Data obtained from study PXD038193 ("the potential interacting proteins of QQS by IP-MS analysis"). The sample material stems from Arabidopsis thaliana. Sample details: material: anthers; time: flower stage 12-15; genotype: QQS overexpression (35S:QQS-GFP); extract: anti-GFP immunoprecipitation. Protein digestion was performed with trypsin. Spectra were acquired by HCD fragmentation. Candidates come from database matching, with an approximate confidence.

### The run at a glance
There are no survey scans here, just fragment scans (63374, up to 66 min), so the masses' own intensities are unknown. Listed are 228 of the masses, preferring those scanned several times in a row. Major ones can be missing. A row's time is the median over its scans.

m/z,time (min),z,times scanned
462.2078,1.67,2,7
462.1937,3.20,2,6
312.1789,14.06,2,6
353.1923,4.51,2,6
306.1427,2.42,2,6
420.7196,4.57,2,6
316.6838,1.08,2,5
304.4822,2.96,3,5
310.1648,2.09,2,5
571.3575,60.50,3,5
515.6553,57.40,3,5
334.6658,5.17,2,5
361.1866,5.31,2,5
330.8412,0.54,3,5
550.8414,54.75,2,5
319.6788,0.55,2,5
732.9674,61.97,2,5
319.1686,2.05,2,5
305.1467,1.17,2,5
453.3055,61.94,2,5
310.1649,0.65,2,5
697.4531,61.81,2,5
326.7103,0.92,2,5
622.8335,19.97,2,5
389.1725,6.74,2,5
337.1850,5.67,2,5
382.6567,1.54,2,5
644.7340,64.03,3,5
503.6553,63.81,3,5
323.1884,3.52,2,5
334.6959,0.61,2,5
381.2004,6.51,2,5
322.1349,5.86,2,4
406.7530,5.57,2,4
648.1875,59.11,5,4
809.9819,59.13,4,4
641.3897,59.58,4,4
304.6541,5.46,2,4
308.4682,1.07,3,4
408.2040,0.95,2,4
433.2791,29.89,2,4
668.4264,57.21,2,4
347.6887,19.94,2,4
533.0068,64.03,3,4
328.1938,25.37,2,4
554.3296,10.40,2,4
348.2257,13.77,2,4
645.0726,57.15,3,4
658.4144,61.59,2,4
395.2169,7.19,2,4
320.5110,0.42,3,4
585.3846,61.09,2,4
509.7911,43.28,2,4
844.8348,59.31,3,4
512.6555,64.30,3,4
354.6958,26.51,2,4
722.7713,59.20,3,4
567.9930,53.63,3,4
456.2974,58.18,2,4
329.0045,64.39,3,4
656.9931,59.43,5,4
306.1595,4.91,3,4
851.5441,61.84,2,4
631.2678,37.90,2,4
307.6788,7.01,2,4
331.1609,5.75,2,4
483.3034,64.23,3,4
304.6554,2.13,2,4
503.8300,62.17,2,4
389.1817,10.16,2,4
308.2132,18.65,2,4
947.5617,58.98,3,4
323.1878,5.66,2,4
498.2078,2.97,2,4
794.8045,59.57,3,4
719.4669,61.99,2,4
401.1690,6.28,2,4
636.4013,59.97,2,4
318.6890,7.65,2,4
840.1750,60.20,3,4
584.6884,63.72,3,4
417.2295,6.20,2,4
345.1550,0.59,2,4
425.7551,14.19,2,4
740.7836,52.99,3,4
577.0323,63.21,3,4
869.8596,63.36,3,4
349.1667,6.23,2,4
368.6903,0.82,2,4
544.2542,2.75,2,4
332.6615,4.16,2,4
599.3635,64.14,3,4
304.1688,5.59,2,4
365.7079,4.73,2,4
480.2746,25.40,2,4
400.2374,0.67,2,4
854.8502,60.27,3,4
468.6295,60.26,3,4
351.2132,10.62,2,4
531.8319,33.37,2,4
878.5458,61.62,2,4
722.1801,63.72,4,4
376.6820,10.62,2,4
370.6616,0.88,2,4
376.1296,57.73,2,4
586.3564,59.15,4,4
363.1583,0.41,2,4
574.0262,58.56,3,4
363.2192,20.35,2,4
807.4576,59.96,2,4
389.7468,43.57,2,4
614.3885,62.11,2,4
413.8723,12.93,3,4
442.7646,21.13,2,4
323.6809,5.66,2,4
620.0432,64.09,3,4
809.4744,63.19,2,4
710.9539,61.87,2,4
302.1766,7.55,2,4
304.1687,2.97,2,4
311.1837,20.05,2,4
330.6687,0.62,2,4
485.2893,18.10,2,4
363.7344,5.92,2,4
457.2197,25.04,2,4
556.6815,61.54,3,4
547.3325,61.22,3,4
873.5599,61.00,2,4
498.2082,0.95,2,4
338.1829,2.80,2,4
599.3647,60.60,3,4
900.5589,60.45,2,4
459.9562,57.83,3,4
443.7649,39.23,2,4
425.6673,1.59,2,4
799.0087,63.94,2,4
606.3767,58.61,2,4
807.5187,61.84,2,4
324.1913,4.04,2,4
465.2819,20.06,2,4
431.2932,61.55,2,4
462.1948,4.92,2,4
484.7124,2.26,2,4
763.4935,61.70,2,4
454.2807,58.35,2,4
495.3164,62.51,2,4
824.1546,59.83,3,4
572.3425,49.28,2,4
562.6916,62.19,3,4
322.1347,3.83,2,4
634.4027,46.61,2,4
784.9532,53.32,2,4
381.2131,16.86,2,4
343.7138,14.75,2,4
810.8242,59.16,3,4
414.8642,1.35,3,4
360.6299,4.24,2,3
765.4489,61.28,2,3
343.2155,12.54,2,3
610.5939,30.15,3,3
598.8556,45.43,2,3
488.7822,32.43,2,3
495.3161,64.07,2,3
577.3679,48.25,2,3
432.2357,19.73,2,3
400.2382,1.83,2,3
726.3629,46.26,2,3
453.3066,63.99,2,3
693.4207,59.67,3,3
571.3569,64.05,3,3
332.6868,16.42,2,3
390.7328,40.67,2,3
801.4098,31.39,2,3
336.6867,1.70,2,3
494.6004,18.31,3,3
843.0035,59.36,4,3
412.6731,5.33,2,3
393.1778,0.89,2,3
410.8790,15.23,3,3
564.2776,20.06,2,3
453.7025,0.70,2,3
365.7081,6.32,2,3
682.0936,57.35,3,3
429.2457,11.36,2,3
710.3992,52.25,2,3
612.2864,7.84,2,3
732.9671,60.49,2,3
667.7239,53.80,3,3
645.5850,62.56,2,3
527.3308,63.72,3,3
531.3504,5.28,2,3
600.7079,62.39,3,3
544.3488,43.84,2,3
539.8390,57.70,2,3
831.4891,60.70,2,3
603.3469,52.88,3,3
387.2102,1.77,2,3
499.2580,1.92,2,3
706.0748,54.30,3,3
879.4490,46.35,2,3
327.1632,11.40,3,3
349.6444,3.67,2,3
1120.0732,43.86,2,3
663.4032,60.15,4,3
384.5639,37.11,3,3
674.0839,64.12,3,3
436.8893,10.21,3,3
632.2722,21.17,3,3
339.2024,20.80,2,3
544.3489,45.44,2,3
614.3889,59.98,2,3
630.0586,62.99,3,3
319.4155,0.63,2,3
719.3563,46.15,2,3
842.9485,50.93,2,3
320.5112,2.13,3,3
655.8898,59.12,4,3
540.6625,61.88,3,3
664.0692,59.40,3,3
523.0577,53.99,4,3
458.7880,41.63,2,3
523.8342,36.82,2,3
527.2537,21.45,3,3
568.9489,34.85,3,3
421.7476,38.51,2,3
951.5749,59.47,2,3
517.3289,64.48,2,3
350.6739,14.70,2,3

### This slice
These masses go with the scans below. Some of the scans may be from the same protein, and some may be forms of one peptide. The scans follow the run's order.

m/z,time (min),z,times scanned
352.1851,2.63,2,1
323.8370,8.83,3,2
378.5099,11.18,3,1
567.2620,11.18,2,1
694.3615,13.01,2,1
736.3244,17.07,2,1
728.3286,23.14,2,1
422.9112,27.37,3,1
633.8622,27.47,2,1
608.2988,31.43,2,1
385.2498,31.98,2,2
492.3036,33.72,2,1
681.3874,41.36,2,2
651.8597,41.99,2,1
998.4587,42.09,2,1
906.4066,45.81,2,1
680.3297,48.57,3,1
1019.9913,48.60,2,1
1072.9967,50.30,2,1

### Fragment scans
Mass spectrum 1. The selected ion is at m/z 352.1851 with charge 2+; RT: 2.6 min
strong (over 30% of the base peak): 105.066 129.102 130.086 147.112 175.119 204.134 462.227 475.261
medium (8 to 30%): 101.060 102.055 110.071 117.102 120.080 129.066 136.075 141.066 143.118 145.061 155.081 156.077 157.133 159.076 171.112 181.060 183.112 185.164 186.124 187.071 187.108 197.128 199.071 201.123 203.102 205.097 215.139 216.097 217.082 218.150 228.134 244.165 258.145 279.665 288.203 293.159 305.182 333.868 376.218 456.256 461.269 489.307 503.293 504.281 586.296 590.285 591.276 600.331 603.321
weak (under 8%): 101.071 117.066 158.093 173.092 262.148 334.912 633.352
Assignments: 147.11 y(1) | 218.15 y(2) | 462.23 y(4) | 590.29 y(6) | 129.10 y(1)-H2O | 130.09 y(1)-NH3 | 201.12 y(2)-NH3 | 157.13 a(2) | 102.06 immonium E
Call: IAGEDAK - 0.60; else LGSSDPK - 0.05
From: Glabrous enhancer-binding protein-like DBD domain-containing protein (AXX17_At4g00160, A0A178V4N3), if the peptide is right

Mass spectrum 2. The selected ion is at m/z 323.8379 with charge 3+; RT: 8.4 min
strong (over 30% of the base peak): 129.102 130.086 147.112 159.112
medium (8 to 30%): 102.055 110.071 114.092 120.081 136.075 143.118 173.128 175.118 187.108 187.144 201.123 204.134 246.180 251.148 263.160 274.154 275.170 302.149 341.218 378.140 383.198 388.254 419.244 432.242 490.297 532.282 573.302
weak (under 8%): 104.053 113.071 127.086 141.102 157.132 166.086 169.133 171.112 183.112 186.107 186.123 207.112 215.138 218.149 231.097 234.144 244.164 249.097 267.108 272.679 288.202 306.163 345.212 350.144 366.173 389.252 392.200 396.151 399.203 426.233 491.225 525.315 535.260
Assignments: 147.11 y(1) | 204.13 y(2) | 275.17 y(3) | 388.25 y(4) | 525.32 y(5) | 263.16 y(5)²⁺ | 392.20 y(7)²⁺ | 187.11 b(2) | 129.10 y(1)-H2O | 130.09 y(1)-NH3 | 186.12 y(2)-H2O | 383.20 y(7)-H2O²⁺ | 159.11 a(2) | 378.14 internal EEH-H2O | 396.15 internal EEH | 102.06 immonium E | 110.07 immonium H
Call: SVEEHLAGK - 0.99
From: Elongation factor 1-beta 2 (At5g19510, Q9SCX3)

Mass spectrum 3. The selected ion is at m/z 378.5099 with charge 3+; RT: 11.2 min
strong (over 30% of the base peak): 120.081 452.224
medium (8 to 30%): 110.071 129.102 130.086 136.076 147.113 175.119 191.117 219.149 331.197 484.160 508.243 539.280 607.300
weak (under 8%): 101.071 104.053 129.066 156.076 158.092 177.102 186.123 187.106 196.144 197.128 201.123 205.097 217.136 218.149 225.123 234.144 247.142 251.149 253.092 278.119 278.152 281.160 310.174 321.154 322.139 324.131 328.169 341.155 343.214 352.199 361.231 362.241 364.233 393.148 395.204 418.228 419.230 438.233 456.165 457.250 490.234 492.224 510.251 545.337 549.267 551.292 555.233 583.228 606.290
Assignments: 175.12 y(1) | 395.20 y(3) | 452.22 y(4) | 551.29 y(5) | 253.09 b(2) | 324.13 b(3) | 484.16 b(4) | 583.23 b(5) | 158.09 y(1)-NH3 | 321.15 y(2)-NH3 | 456.17 a(4) | 555.23 a(5) | 110.07 immonium H | 136.08 immonium Y
Call: DHAC[Carbamidomethyl]VVGGYR - 0.99
From: rRNA 2'-O-methyltransferase fibrillarin 1 (FIB1, Q9FEF8) (or a close relative)

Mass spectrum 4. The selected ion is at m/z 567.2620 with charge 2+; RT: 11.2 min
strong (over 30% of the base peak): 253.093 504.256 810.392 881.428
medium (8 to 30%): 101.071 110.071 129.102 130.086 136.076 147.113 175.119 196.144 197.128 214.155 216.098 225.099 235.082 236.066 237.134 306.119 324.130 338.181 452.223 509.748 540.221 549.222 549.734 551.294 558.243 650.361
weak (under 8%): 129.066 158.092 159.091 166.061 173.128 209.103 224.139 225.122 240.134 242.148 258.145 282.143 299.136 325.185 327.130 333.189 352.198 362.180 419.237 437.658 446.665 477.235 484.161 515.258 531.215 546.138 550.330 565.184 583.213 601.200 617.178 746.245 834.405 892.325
Same neutral mass as scan 3, at another charge and at about the same time. Recurring here: scan 3's b(2), b(3), b(4), y(1), y(4) and y(5).
Assignments: 175.12 y(1) | 338.18 y(2) | 452.22 y(4) | 551.29 y(5) | 650.36 y(6) | 810.39 y(7) | 881.43 y(8) | 509.75 y(9)²⁺ | 253.09 b(2) | 324.13 b(3) | 484.16 b(4) | 158.09 y(1)-NH3 | 235.08 b(2)-H2O | 306.12 b(3)-H2O | 225.10 a(2) | 209.10 internal HA | 110.07 immonium H | 136.08 immonium Y
Call: DHAC[Carbamidomethyl]VVGGYR - 0.99
From: rRNA 2'-O-methyltransferase fibrillarin 1 (FIB1, Q9FEF8) (or a close relative)

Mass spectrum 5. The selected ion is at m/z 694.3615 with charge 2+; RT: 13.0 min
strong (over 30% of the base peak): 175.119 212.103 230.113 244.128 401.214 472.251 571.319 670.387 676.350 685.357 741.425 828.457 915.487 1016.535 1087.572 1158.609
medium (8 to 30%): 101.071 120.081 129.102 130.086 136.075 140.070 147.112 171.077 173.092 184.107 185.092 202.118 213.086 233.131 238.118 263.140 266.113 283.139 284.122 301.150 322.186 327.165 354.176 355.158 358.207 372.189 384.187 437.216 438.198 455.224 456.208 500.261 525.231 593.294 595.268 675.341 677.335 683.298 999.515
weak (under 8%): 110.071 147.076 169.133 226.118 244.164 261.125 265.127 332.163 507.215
Assignments: 175.12 y(1) | 401.21 y(3) | 472.25 y(4) | 571.32 y(5) | 670.39 y(6) | 741.43 y(7) | 828.46 y(8) | 915.49 y(9) | 1016.54 y(10) | 1087.57 y(11) | 1158.61 y(12) | 230.11 b(2) | 301.15 b(3) | 372.19 b(4) | 384.19 y(3)-NH3 | 999.52 y(10)-NH3 | 500.26 y(10)-NH3²⁺ | 212.10 b(2)-H2O | 213.09 b(2)-NH3 | 283.14 b(3)-H2O | 284.12 b(3)-NH3 | 354.18 b(4)-H2O | 355.16 b(4)-NH3 | 455.22 b(5)-H2O | 456.21 b(5)-NH3 | 101.07 a(1) | 202.12 a(2) | 685.36 prec-H2O²⁺ | 173.09 internal TA | 226.12 internal TAA-H2O | 244.13 internal TAA
Call: QTAATSSAVVAPER - 0.99
From: Large ribosomal subunit protein uL15c (RPL15, P25873)

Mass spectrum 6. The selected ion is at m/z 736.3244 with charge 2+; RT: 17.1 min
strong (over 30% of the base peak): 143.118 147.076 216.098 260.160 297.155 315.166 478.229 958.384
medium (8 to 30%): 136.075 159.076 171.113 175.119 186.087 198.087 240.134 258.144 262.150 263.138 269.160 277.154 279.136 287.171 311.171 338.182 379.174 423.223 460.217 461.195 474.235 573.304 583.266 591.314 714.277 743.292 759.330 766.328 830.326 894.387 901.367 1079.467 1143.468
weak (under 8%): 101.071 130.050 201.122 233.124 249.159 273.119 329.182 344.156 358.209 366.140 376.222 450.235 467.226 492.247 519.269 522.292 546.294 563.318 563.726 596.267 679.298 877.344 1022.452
Assignments: 175.12 y(1) | 379.17 y(3) | 583.27 y(5) | 743.29 y(6) | 830.33 y(7) | 901.37 y(8) | 958.38 y(9) | 1143.47 y(11) | 171.11 b(2) | 258.14 b(3) | 329.18 b(4) | 519.27 y(5)-CH4SO | 679.30 y(6)-CH4SO | 766.33 y(7)-CH4SO | 894.39 y(9)-CH4SO | 1022.45 y(10)-CH4SO | 1079.47 y(11)-CH4SO | 563.73 y(11)-NH3²⁺ | 240.13 b(3)-H2O | 311.17 b(4)-H2O | 143.12 a(2) | 198.09 internal SAG-H2O | 216.10 internal SAG | 344.16 internal SAGQ | 101.07 immonium Q
Call: GISAGQGASC[Carbamidomethyl]GFGM[Oxidation]R - 0.99
From: Large ribosomal subunit protein uL15c (RPL15, P25873)

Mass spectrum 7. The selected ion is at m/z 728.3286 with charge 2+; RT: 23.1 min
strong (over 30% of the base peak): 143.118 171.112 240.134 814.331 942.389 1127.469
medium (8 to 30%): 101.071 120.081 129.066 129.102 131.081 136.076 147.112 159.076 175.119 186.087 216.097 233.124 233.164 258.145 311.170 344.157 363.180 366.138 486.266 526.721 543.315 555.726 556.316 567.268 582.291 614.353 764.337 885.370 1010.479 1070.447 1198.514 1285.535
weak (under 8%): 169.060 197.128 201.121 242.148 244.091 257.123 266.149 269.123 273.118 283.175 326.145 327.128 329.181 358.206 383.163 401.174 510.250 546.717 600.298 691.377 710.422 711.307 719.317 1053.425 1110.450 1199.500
Relative to scan 6, the neutral mass is about 15.99 Da lighter. Recurring here: that scan's b(2), b(3), b(4) and y(1). Shifted by that mass: scan 6's y(3) to 363.18, y(5) to 567.27, y(7) to 814.33, y(8) to 885.37, y(9) to 942.39.
Assignments: 175.12 y(1) | 363.18 y(3) | 510.25 y(4) | 567.27 y(5) | 814.33 y(7) | 885.37 y(8) | 942.39 y(9) | 1070.45 y(10) | 1127.47 y(11) | 1198.51 y(12) | 1285.54 y(13) | 171.11 b(2) | 258.15 b(3) | 329.18 b(4) | 1053.43 y(10)-NH3 | 526.72 y(10)-H2O²⁺ | 1110.45 y(11)-NH3 | 555.73 y(11)-NH3²⁺ | 240.13 b(3)-H2O | 311.17 b(4)-H2O | 143.12 a(2) | 719.32 prec-H2O²⁺ | 129.07 internal AG | 131.08 internal SA-CO | 159.08 internal SA | 186.09 internal GQ | 201.12 internal IS | 216.10 internal SAG | 257.12 internal AGQ | 344.16 internal SAGQ | 101.07 immonium Q | 120.08 immonium F
Call: GISAGQGASC[Carbamidomethyl]GFGMR - 0.99
From: Large ribosomal subunit protein uL15c (RPL15, P25873)

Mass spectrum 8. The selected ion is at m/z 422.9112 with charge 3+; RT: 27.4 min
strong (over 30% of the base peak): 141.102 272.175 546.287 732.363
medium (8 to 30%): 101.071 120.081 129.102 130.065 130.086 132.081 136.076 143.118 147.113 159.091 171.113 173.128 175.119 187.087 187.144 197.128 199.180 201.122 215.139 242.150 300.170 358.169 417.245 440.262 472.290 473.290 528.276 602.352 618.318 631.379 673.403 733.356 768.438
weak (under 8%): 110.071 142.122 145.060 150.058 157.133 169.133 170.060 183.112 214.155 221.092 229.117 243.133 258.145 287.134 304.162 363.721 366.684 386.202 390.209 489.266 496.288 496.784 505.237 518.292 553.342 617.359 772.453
Assignments: 147.11 y(1) | 440.26 y(4) | 553.34 y(5) | 768.44 y(7) | 145.06 b(2) | 258.15 b(3) | 386.20 b(4) | 129.10 y(1)-H2O | 130.09 y(1)-NH3 | 496.29 y(9)-H2O²⁺ | 496.78 y(9)-NH3²⁺ | 101.07 immonium Q | 110.07 immonium H
Call: SGIQISQLGHVK - 0.90
From: Chloroplast stem-loop binding protein of 41 kDa b, chloroplastic (CSP41B, Q9SA52)

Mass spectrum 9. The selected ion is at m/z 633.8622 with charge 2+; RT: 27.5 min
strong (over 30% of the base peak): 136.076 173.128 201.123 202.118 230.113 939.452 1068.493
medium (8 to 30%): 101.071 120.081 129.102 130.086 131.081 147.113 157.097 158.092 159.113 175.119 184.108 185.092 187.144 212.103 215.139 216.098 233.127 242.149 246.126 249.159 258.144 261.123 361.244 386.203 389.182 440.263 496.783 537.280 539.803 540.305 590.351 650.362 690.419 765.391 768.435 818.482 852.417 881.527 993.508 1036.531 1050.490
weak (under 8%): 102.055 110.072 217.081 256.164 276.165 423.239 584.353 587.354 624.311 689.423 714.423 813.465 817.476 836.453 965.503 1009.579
Same neutral mass as scan 8, in a different charge state and at about the same time. Shared peaks include that scan's b(3), b(4), y(1), y(4) and y(7).
Assignments: 147.11 y(1) | 440.26 y(4) | 768.44 y(7) | 881.53 y(8) | 1009.58 y(9) | 590.35 y(11)²⁺ | 258.14 b(3) | 386.20 b(4) | 129.10 y(1)-H2O | 130.09 y(1)-NH3 | 423.24 y(4)-NH3 | 496.78 y(9)-NH3²⁺ | 101.07 immonium Q | 110.07 immonium H
Call: SGIQISQLGHVK - 0.99
From: Chloroplast stem-loop binding protein of 41 kDa b, chloroplastic (CSP41B, Q9SA52)

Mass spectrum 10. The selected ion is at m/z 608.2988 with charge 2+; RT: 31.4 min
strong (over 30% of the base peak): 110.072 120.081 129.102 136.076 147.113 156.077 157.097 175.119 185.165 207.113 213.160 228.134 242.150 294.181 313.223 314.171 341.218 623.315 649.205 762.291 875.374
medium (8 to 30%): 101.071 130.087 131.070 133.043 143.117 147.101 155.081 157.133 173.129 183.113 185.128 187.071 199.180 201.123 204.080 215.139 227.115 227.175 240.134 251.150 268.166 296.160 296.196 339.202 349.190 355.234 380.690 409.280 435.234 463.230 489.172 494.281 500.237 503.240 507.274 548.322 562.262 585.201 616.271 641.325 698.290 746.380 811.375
Assignments: 156.08 y(1) | 227.12 y(2) | 489.17 y(4) | 649.21 y(5) | 762.29 y(6) | 875.37 y(7) | 157.10 b(2) | 228.13 b(3) | 341.22 b(4) | 698.29 y(6)-CH4SO | 811.38 y(7)-CH4SO | 129.10 a(2) | 313.22 a(4) | 242.15 internal GAL | 355.23 internal GALL | 110.07 immonium H | 133.04 immonium C(cam)
Call: VGALLLC[Carbamidomethyl]DM[Oxidation]AH - 0.99
From: Serine hydroxymethyltransferase 4 (SHM4, O23254)

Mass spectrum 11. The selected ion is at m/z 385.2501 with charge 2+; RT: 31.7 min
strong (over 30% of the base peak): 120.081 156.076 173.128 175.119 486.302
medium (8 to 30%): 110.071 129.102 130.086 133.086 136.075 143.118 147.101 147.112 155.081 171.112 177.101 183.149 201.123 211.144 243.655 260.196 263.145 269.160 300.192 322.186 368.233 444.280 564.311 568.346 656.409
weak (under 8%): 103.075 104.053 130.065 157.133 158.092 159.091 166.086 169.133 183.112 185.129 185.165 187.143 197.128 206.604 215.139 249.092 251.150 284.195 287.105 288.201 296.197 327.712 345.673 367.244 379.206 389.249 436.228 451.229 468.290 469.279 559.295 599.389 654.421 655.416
Assignments: 175.12 y(1) | 288.20 y(2) | 389.25 y(3) | 486.30 y(4) | 243.66 y(4)²⁺ | 599.39 y(5) | 300.19 y(5)²⁺ | 656.41 y(6) | 171.11 b(2) | 284.20 b(3) | 158.09 y(1)-NH3 | 468.29 y(4)-H2O | 469.28 y(4)-NH3 | 143.12 a(2)
Call: LGLPTIR - 0.55; else GLLPNKK - 0.40
From: Sulfiredoxin, chloroplastic/mitochondrial (SRX, Q8GY89), if the peptide is right

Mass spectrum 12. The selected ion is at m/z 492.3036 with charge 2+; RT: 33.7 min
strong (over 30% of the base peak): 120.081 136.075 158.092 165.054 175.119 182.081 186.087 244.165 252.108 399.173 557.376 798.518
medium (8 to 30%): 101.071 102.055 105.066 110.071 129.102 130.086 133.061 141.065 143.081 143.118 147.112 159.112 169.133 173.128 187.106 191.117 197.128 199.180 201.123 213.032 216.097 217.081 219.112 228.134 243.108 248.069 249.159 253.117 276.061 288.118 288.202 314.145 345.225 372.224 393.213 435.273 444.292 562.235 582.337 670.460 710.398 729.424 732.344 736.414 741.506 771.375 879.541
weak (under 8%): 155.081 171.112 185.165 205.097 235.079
Assignments: 175.12 y(1) | 345.23 y(3) | 444.29 y(4) | 557.38 y(5) | 670.46 y(6) | 798.52 y(8) | 186.09 b(2) | 243.11 b(3) | 314.15 b(4) | 158.09 a(2)
Call: NAGAILVLGR - 0.95
From: Serine/threonine-protein phosphatase BSL3 (BSL3, Q9SHS7) (or a close relative)

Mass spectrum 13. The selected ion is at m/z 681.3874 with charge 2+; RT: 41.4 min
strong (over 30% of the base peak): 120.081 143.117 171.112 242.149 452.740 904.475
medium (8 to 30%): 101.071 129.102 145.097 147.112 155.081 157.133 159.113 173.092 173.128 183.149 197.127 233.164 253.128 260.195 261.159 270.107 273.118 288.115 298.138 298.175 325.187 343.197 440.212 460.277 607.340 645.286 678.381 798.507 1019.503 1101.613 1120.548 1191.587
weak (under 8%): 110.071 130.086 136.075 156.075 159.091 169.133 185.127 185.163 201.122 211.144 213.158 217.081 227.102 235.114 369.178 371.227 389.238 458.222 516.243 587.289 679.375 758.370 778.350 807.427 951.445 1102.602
Assignments: 147.11 y(1) | 260.20 y(2) | 798.51 y(7) | 1101.61 y(10) | 261.16 b(2) | 129.10 y(1)-H2O | 130.09 y(1)-NH3 | 371.23 y(3)-NH3 | 233.16 a(2) | 101.07 immonium Q | 120.08 immonium F
Call: IFSSEPTVLQLK - 0.90
From: Serine/threonine-protein phosphatase BSL3 (BSL3, Q9SHS7)

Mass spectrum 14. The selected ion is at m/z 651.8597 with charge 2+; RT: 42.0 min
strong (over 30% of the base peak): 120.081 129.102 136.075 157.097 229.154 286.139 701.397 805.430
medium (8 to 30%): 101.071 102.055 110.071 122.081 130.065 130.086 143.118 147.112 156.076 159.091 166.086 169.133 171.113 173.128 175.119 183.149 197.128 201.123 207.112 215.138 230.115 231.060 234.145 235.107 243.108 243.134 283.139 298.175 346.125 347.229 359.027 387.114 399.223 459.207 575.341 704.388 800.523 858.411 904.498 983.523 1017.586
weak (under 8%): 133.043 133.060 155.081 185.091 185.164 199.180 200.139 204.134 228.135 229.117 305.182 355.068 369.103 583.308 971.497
Assignments: 147.11 y(1) | 234.15 y(2) | 347.23 y(3) | 575.34 y(5) | 704.39 y(6) | 805.43 y(7) | 904.50 y(8) | 1017.59 y(9) | 157.10 b(2) | 286.14 b(3) | 399.22 b(4) | 130.09 y(1)-NH3 | 129.10 a(2) | 346.13 internal TED | 459.21 internal TEDL | 102.06 immonium E
Call: GVELVTEDLISK - 0.99
From: S-adenosyl-L-methionine-dependent methyltransferases superfamily protein (At1g55450, F4I0B5)

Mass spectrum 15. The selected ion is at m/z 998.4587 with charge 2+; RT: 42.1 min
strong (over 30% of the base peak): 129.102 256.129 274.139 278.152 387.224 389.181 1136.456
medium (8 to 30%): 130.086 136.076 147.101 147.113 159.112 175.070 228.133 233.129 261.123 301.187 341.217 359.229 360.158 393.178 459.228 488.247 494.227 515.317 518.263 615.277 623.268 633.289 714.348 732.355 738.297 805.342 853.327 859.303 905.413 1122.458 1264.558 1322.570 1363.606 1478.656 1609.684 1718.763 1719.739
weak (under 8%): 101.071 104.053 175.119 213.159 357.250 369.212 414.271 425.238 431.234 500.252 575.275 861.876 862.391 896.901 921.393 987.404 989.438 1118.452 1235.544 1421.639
Assignments: 147.11 y(1) | 278.15 y(2) | 393.18 y(3) | 494.23 y(4) | 623.27 y(5) | 738.30 y(6) | 853.33 y(7) | 1136.46 y(9) | 1264.56 y(10) | 1363.61 y(11) | 1478.66 y(12) | 1609.68 y(13) | 805.34 y(13)²⁺ | 861.88 y(14)²⁺ | 175.07 b(2) | 274.14 b(3) | 387.22 b(4) | 518.26 b(5) | 633.29 b(6) | 732.36 b(7) | 1718.76 b(15) | 129.10 y(1)-H2O | 130.09 y(1)-NH3 | 261.12 y(2)-NH3 | 1118.45 y(9)-H2O | 256.13 b(3)-H2O | 369.21 b(4)-H2O | 500.25 b(5)-H2O | 615.28 b(6)-H2O | 714.35 b(7)-H2O | 359.23 a(4) | 989.44 prec-H2O²⁺ | 213.16 internal VL | 360.16 internal LMD | 431.23 internal SVLM | 459.23 internal VLMD | 104.05 immonium M
Call: SSVLMDVKPWDDETDMK - 0.99
From: Elongation factor 1-beta 2 (At5g19510, Q9SCX3)

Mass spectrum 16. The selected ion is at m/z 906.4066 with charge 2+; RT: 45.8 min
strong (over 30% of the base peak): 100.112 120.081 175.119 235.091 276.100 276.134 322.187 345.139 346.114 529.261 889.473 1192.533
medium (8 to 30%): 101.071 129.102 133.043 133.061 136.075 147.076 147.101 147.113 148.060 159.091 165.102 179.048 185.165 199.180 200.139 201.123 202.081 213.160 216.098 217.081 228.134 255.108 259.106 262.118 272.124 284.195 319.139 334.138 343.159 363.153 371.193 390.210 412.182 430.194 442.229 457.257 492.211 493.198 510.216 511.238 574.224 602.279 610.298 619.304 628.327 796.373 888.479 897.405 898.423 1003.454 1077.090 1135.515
Assignments: 148.06 y(1) | 235.09 y(2) | 363.15 y(3) | 510.22 y(4) | 346.11 b(3) | 574.22 b(5) | 1003.45 b(10) | 217.08 y(2)-H2O | 345.14 y(3)-H2O | 492.21 y(4)-H2O | 493.20 y(4)-NH3 | 897.41 prec-H2O²⁺ | 272.12 internal AAE | 343.16 internal AAEA | 371.19 internal VAAE | 101.07 immonium Q | 120.08 immonium F | 133.04 immonium C(cam)
Call: ANC[Carbamidomethyl]IDSTVAAEAVFQSE - 0.90
From: rRNA 2'-O-methyltransferase fibrillarin 1 (FIB1, Q9FEF8)

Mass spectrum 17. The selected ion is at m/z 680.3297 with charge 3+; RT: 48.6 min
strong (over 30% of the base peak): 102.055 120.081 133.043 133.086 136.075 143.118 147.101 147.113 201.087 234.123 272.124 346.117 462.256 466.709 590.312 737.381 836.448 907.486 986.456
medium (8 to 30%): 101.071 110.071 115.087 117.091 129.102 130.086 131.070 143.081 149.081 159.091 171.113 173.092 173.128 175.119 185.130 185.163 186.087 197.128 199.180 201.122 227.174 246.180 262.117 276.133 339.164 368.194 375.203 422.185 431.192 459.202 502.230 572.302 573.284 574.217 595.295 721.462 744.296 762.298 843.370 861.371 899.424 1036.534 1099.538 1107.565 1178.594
Compared with scan 16, this peptide measures about 227.17 Da heavier. Shared peaks include that scan's b(3). Shifted by that mass: that scan's y(2) to 462.26 (y(4) here), y(3) to 590.31 (y(5) here), y(4) to 737.38 (y(6) here).
Assignments: 147.11 y(1) | 246.18 y(2) | 462.26 y(4) | 590.31 y(5) | 737.38 y(6) | 836.45 y(7) | 907.49 y(8) | 1036.53 y(9) | 1107.57 y(10) | 1178.59 y(11) | 186.09 b(2) | 346.12 b(3) | 459.20 b(4) | 762.30 b(7) | 861.37 b(8) | 129.10 y(1)-H2O | 130.09 y(1)-NH3 | 572.30 y(5)-H2O | 573.28 y(5)-NH3 | 744.30 b(7)-H2O | 843.37 b(8)-H2O | 115.09 internal AA-CO | 143.08 internal AA | 143.12 internal VA-CO | 171.11 internal VA | 173.09 internal AE-CO | 173.13 internal TV-CO | 201.09 internal AE | 201.12 internal TV | 272.12 internal AAE | 276.13 internal FQ | 101.07 immonium Q | 102.06 immonium E | 120.08 immonium F | 133.04 immonium C(cam)
Call: ANC[Carbamidomethyl]IDSTVAAEAVFQSEVK - 0.99
From: rRNA 2'-O-methyltransferase fibrillarin 1 (FIB1, Q9FEF8)
Probable second peptide in the scan: NFISDDTFFVR/2 at m/z 680.83, with 175.12 y(1) | 262.12 b(2) | 375.20 b(3) | 899.42 y(7) | 986.46 y(8) | 1099.54 y(9)

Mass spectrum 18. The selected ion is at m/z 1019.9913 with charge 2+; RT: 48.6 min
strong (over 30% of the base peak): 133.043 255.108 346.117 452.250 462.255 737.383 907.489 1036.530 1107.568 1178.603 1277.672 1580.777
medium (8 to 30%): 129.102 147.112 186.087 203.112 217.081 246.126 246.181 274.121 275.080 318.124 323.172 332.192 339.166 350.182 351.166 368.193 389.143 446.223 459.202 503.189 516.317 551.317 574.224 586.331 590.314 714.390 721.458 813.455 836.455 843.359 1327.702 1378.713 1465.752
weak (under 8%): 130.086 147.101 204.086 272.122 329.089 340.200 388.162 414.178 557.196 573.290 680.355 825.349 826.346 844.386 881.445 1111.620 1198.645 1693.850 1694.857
The same neutral mass as scan 17, in a different charge state and at about the same time. Recurring here: that scan's y(4), y(5), y(6), y(7), y(8), y(9), y(10) and y(11).
Assignments: 147.11 y(1) | 246.18 y(2) | 462.26 y(4) | 590.31 y(5) | 737.38 y(6) | 836.46 y(7) | 907.49 y(8) | 1036.53 y(9) | 1107.57 y(10) | 1178.60 y(11) | 1277.67 y(12) | 1378.71 y(13) | 1465.75 y(14) | 1580.78 y(15) | 1693.85 y(16) | 186.09 b(2) | 346.12 b(3) | 459.20 b(4) | 574.22 b(5) | 129.10 y(1)-H2O | 130.09 y(1)-NH3 | 573.29 y(5)-NH3 | 329.09 b(3)-NH3 | 557.20 b(5)-NH3 | 843.36 b(8)-H2O | 318.12 a(3) | 217.08 internal SE | 246.13 internal C[Carbamidomethyl]I-CO | 272.12 internal AAE | 274.12 internal C[Carbamidomethyl]I | 275.08 internal NC[Carbamidomethyl] | 388.16 internal NC[Carbamidomethyl]I | 503.19 internal NC[Carbamidomethyl]ID | 133.04 immonium C(cam) | 1694.86 y(16) iso1
Call: ANC[Carbamidomethyl]IDSTVAAEAVFQSEVK - 0.99
From: rRNA 2'-O-methyltransferase fibrillarin 1 (FIB1, Q9FEF8)

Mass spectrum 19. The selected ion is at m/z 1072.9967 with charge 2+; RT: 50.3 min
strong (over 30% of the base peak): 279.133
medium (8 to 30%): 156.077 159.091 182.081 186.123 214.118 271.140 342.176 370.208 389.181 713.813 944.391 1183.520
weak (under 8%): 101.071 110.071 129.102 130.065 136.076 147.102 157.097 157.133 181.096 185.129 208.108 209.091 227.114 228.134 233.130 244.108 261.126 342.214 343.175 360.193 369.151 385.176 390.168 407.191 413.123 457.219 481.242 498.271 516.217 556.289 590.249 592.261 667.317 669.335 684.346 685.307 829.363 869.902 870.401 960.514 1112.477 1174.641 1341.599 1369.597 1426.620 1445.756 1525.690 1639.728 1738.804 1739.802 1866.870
Assignments: 182.08 y(1) | 279.13 y(2) | 407.19 y(3) | 185.13 b(2) | 669.34 b(6) | 829.36 b(7) | 944.39 b(8) | 1112.48 b(10) | 1183.52 b(11) | 592.26 b(11)²⁺ | 1369.60 b(12) | 685.31 b(12)²⁺ | 1426.62 b(13) | 713.81 b(13)²⁺ | 1525.69 b(14) | 1639.73 b(15) | 1738.80 b(16) | 869.90 b(16)²⁺ | 1866.87 b(17) | 389.18 y(3)-H2O | 390.17 y(3)-NH3 | 157.13 a(2) | 1341.60 a(12) | 129.10 internal GV-CO | 157.10 internal GV | 186.12 internal VN-CO | 214.12 internal VN | 228.13 internal VQ | 244.11 internal WG | 271.14 internal GVN | 342.18 internal NVQ | 343.18 internal WGV | 370.21 internal GVNV | 413.12 internal HC[Carbamidomethyl]D | 457.22 internal WGVN | 101.07 immonium Q | 110.07 immonium H | 136.08 immonium Y | 159.09 immonium W | 870.40 b(16)²⁺ iso1 | 1739.80 b(16) iso1
Call: ALEAFHC[Carbamidomethyl]DPAAWGVNVQPY - 0.99
From: Serine hydroxymethyltransferase 4 (SHM4, O23254)

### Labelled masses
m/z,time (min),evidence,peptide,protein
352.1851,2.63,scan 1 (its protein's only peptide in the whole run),IAGEDAK (uncertain),"Glabrous enhancer-binding protein-like DBD domain-containing protein (A0A178V4N3), if the peptide is right (rests on one peptide)"
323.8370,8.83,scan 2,SVEEHLAGK,At5g19510
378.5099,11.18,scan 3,DHAC[Carbamidomethyl]VVGGYR,FIB1 (or a close relative)
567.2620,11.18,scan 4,DHAC[Carbamidomethyl]VVGGYR,FIB1 (or a close relative)
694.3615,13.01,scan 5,QTAATSSAVVAPER,RPL15
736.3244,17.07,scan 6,GISAGQGASC[Carbamidomethyl]GFGM[Oxidation]R,RPL15
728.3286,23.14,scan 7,GISAGQGASC[Carbamidomethyl]GFGMR,RPL15
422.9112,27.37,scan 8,SGIQISQLGHVK,CSP41B
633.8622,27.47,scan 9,SGIQISQLGHVK,CSP41B
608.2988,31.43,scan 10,VGALLLC[Carbamidomethyl]DM[Oxidation]AH,SHM4
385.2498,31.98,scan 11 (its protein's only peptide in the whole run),LGLPTIR (uncertain),"SRX, if the peptide is right (rests on one peptide)"
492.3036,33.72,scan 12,NAGAILVLGR,BSL3 (or a close relative)
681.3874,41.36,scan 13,IFSSEPTVLQLK,BSL3
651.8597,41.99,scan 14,GVELVTEDLISK,S-adenosyl-L-methionine-dependent methyltransferases superfamily protein (F4I0B5)
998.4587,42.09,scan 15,SSVLMDVKPWDDETDMK,At5g19510
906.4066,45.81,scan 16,ANC[Carbamidomethyl]IDSTVAAEAVFQSE,FIB1
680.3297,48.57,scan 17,ANC[Carbamidomethyl]IDSTVAAEAVFQSEVK,FIB1
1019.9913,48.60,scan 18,ANC[Carbamidomethyl]IDSTVAAEAVFQSEVK,FIB1
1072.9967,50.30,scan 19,ALEAFHC[Carbamidomethyl]DPAAWGVNVQPY,SHM4

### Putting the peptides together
- Scans 2 and 15: 2 peptides of Elongation factor 1-beta 2 (At5g19510, Q9SCX3). These scans cover residues 16-24 and 136-152 of its 224 residues.
- Scans 3, 4, 16, 17 and 18: 3 peptides of rRNA 2'-O-methyltransferase fibrillarin 1 (FIB1, Q9FEF8). These scans cover residues 250-268 and 289-298 of its 308 residues. 1 of the peptides could also come from a close relative.
- Scans 5, 6 and 7: 2 peptides of Large ribosomal subunit protein uL15c (RPL15, P25873). These scans cover residues 67-80 and 102-116 of its 277 residues.
- Scans 10 and 19: 2 peptides of Serine hydroxymethyltransferase 4 (SHM4, O23254). These scans cover residues 86-104 and 208-218 of its 471 residues.
- Scans 12 and 13: 2 peptides of Serine/threonine-protein phosphatase BSL3 (BSL3, Q9SHS7). These scans cover residues 690-701 and 937-946 of its 1006 residues. 1 of the peptides could also come from a close relative.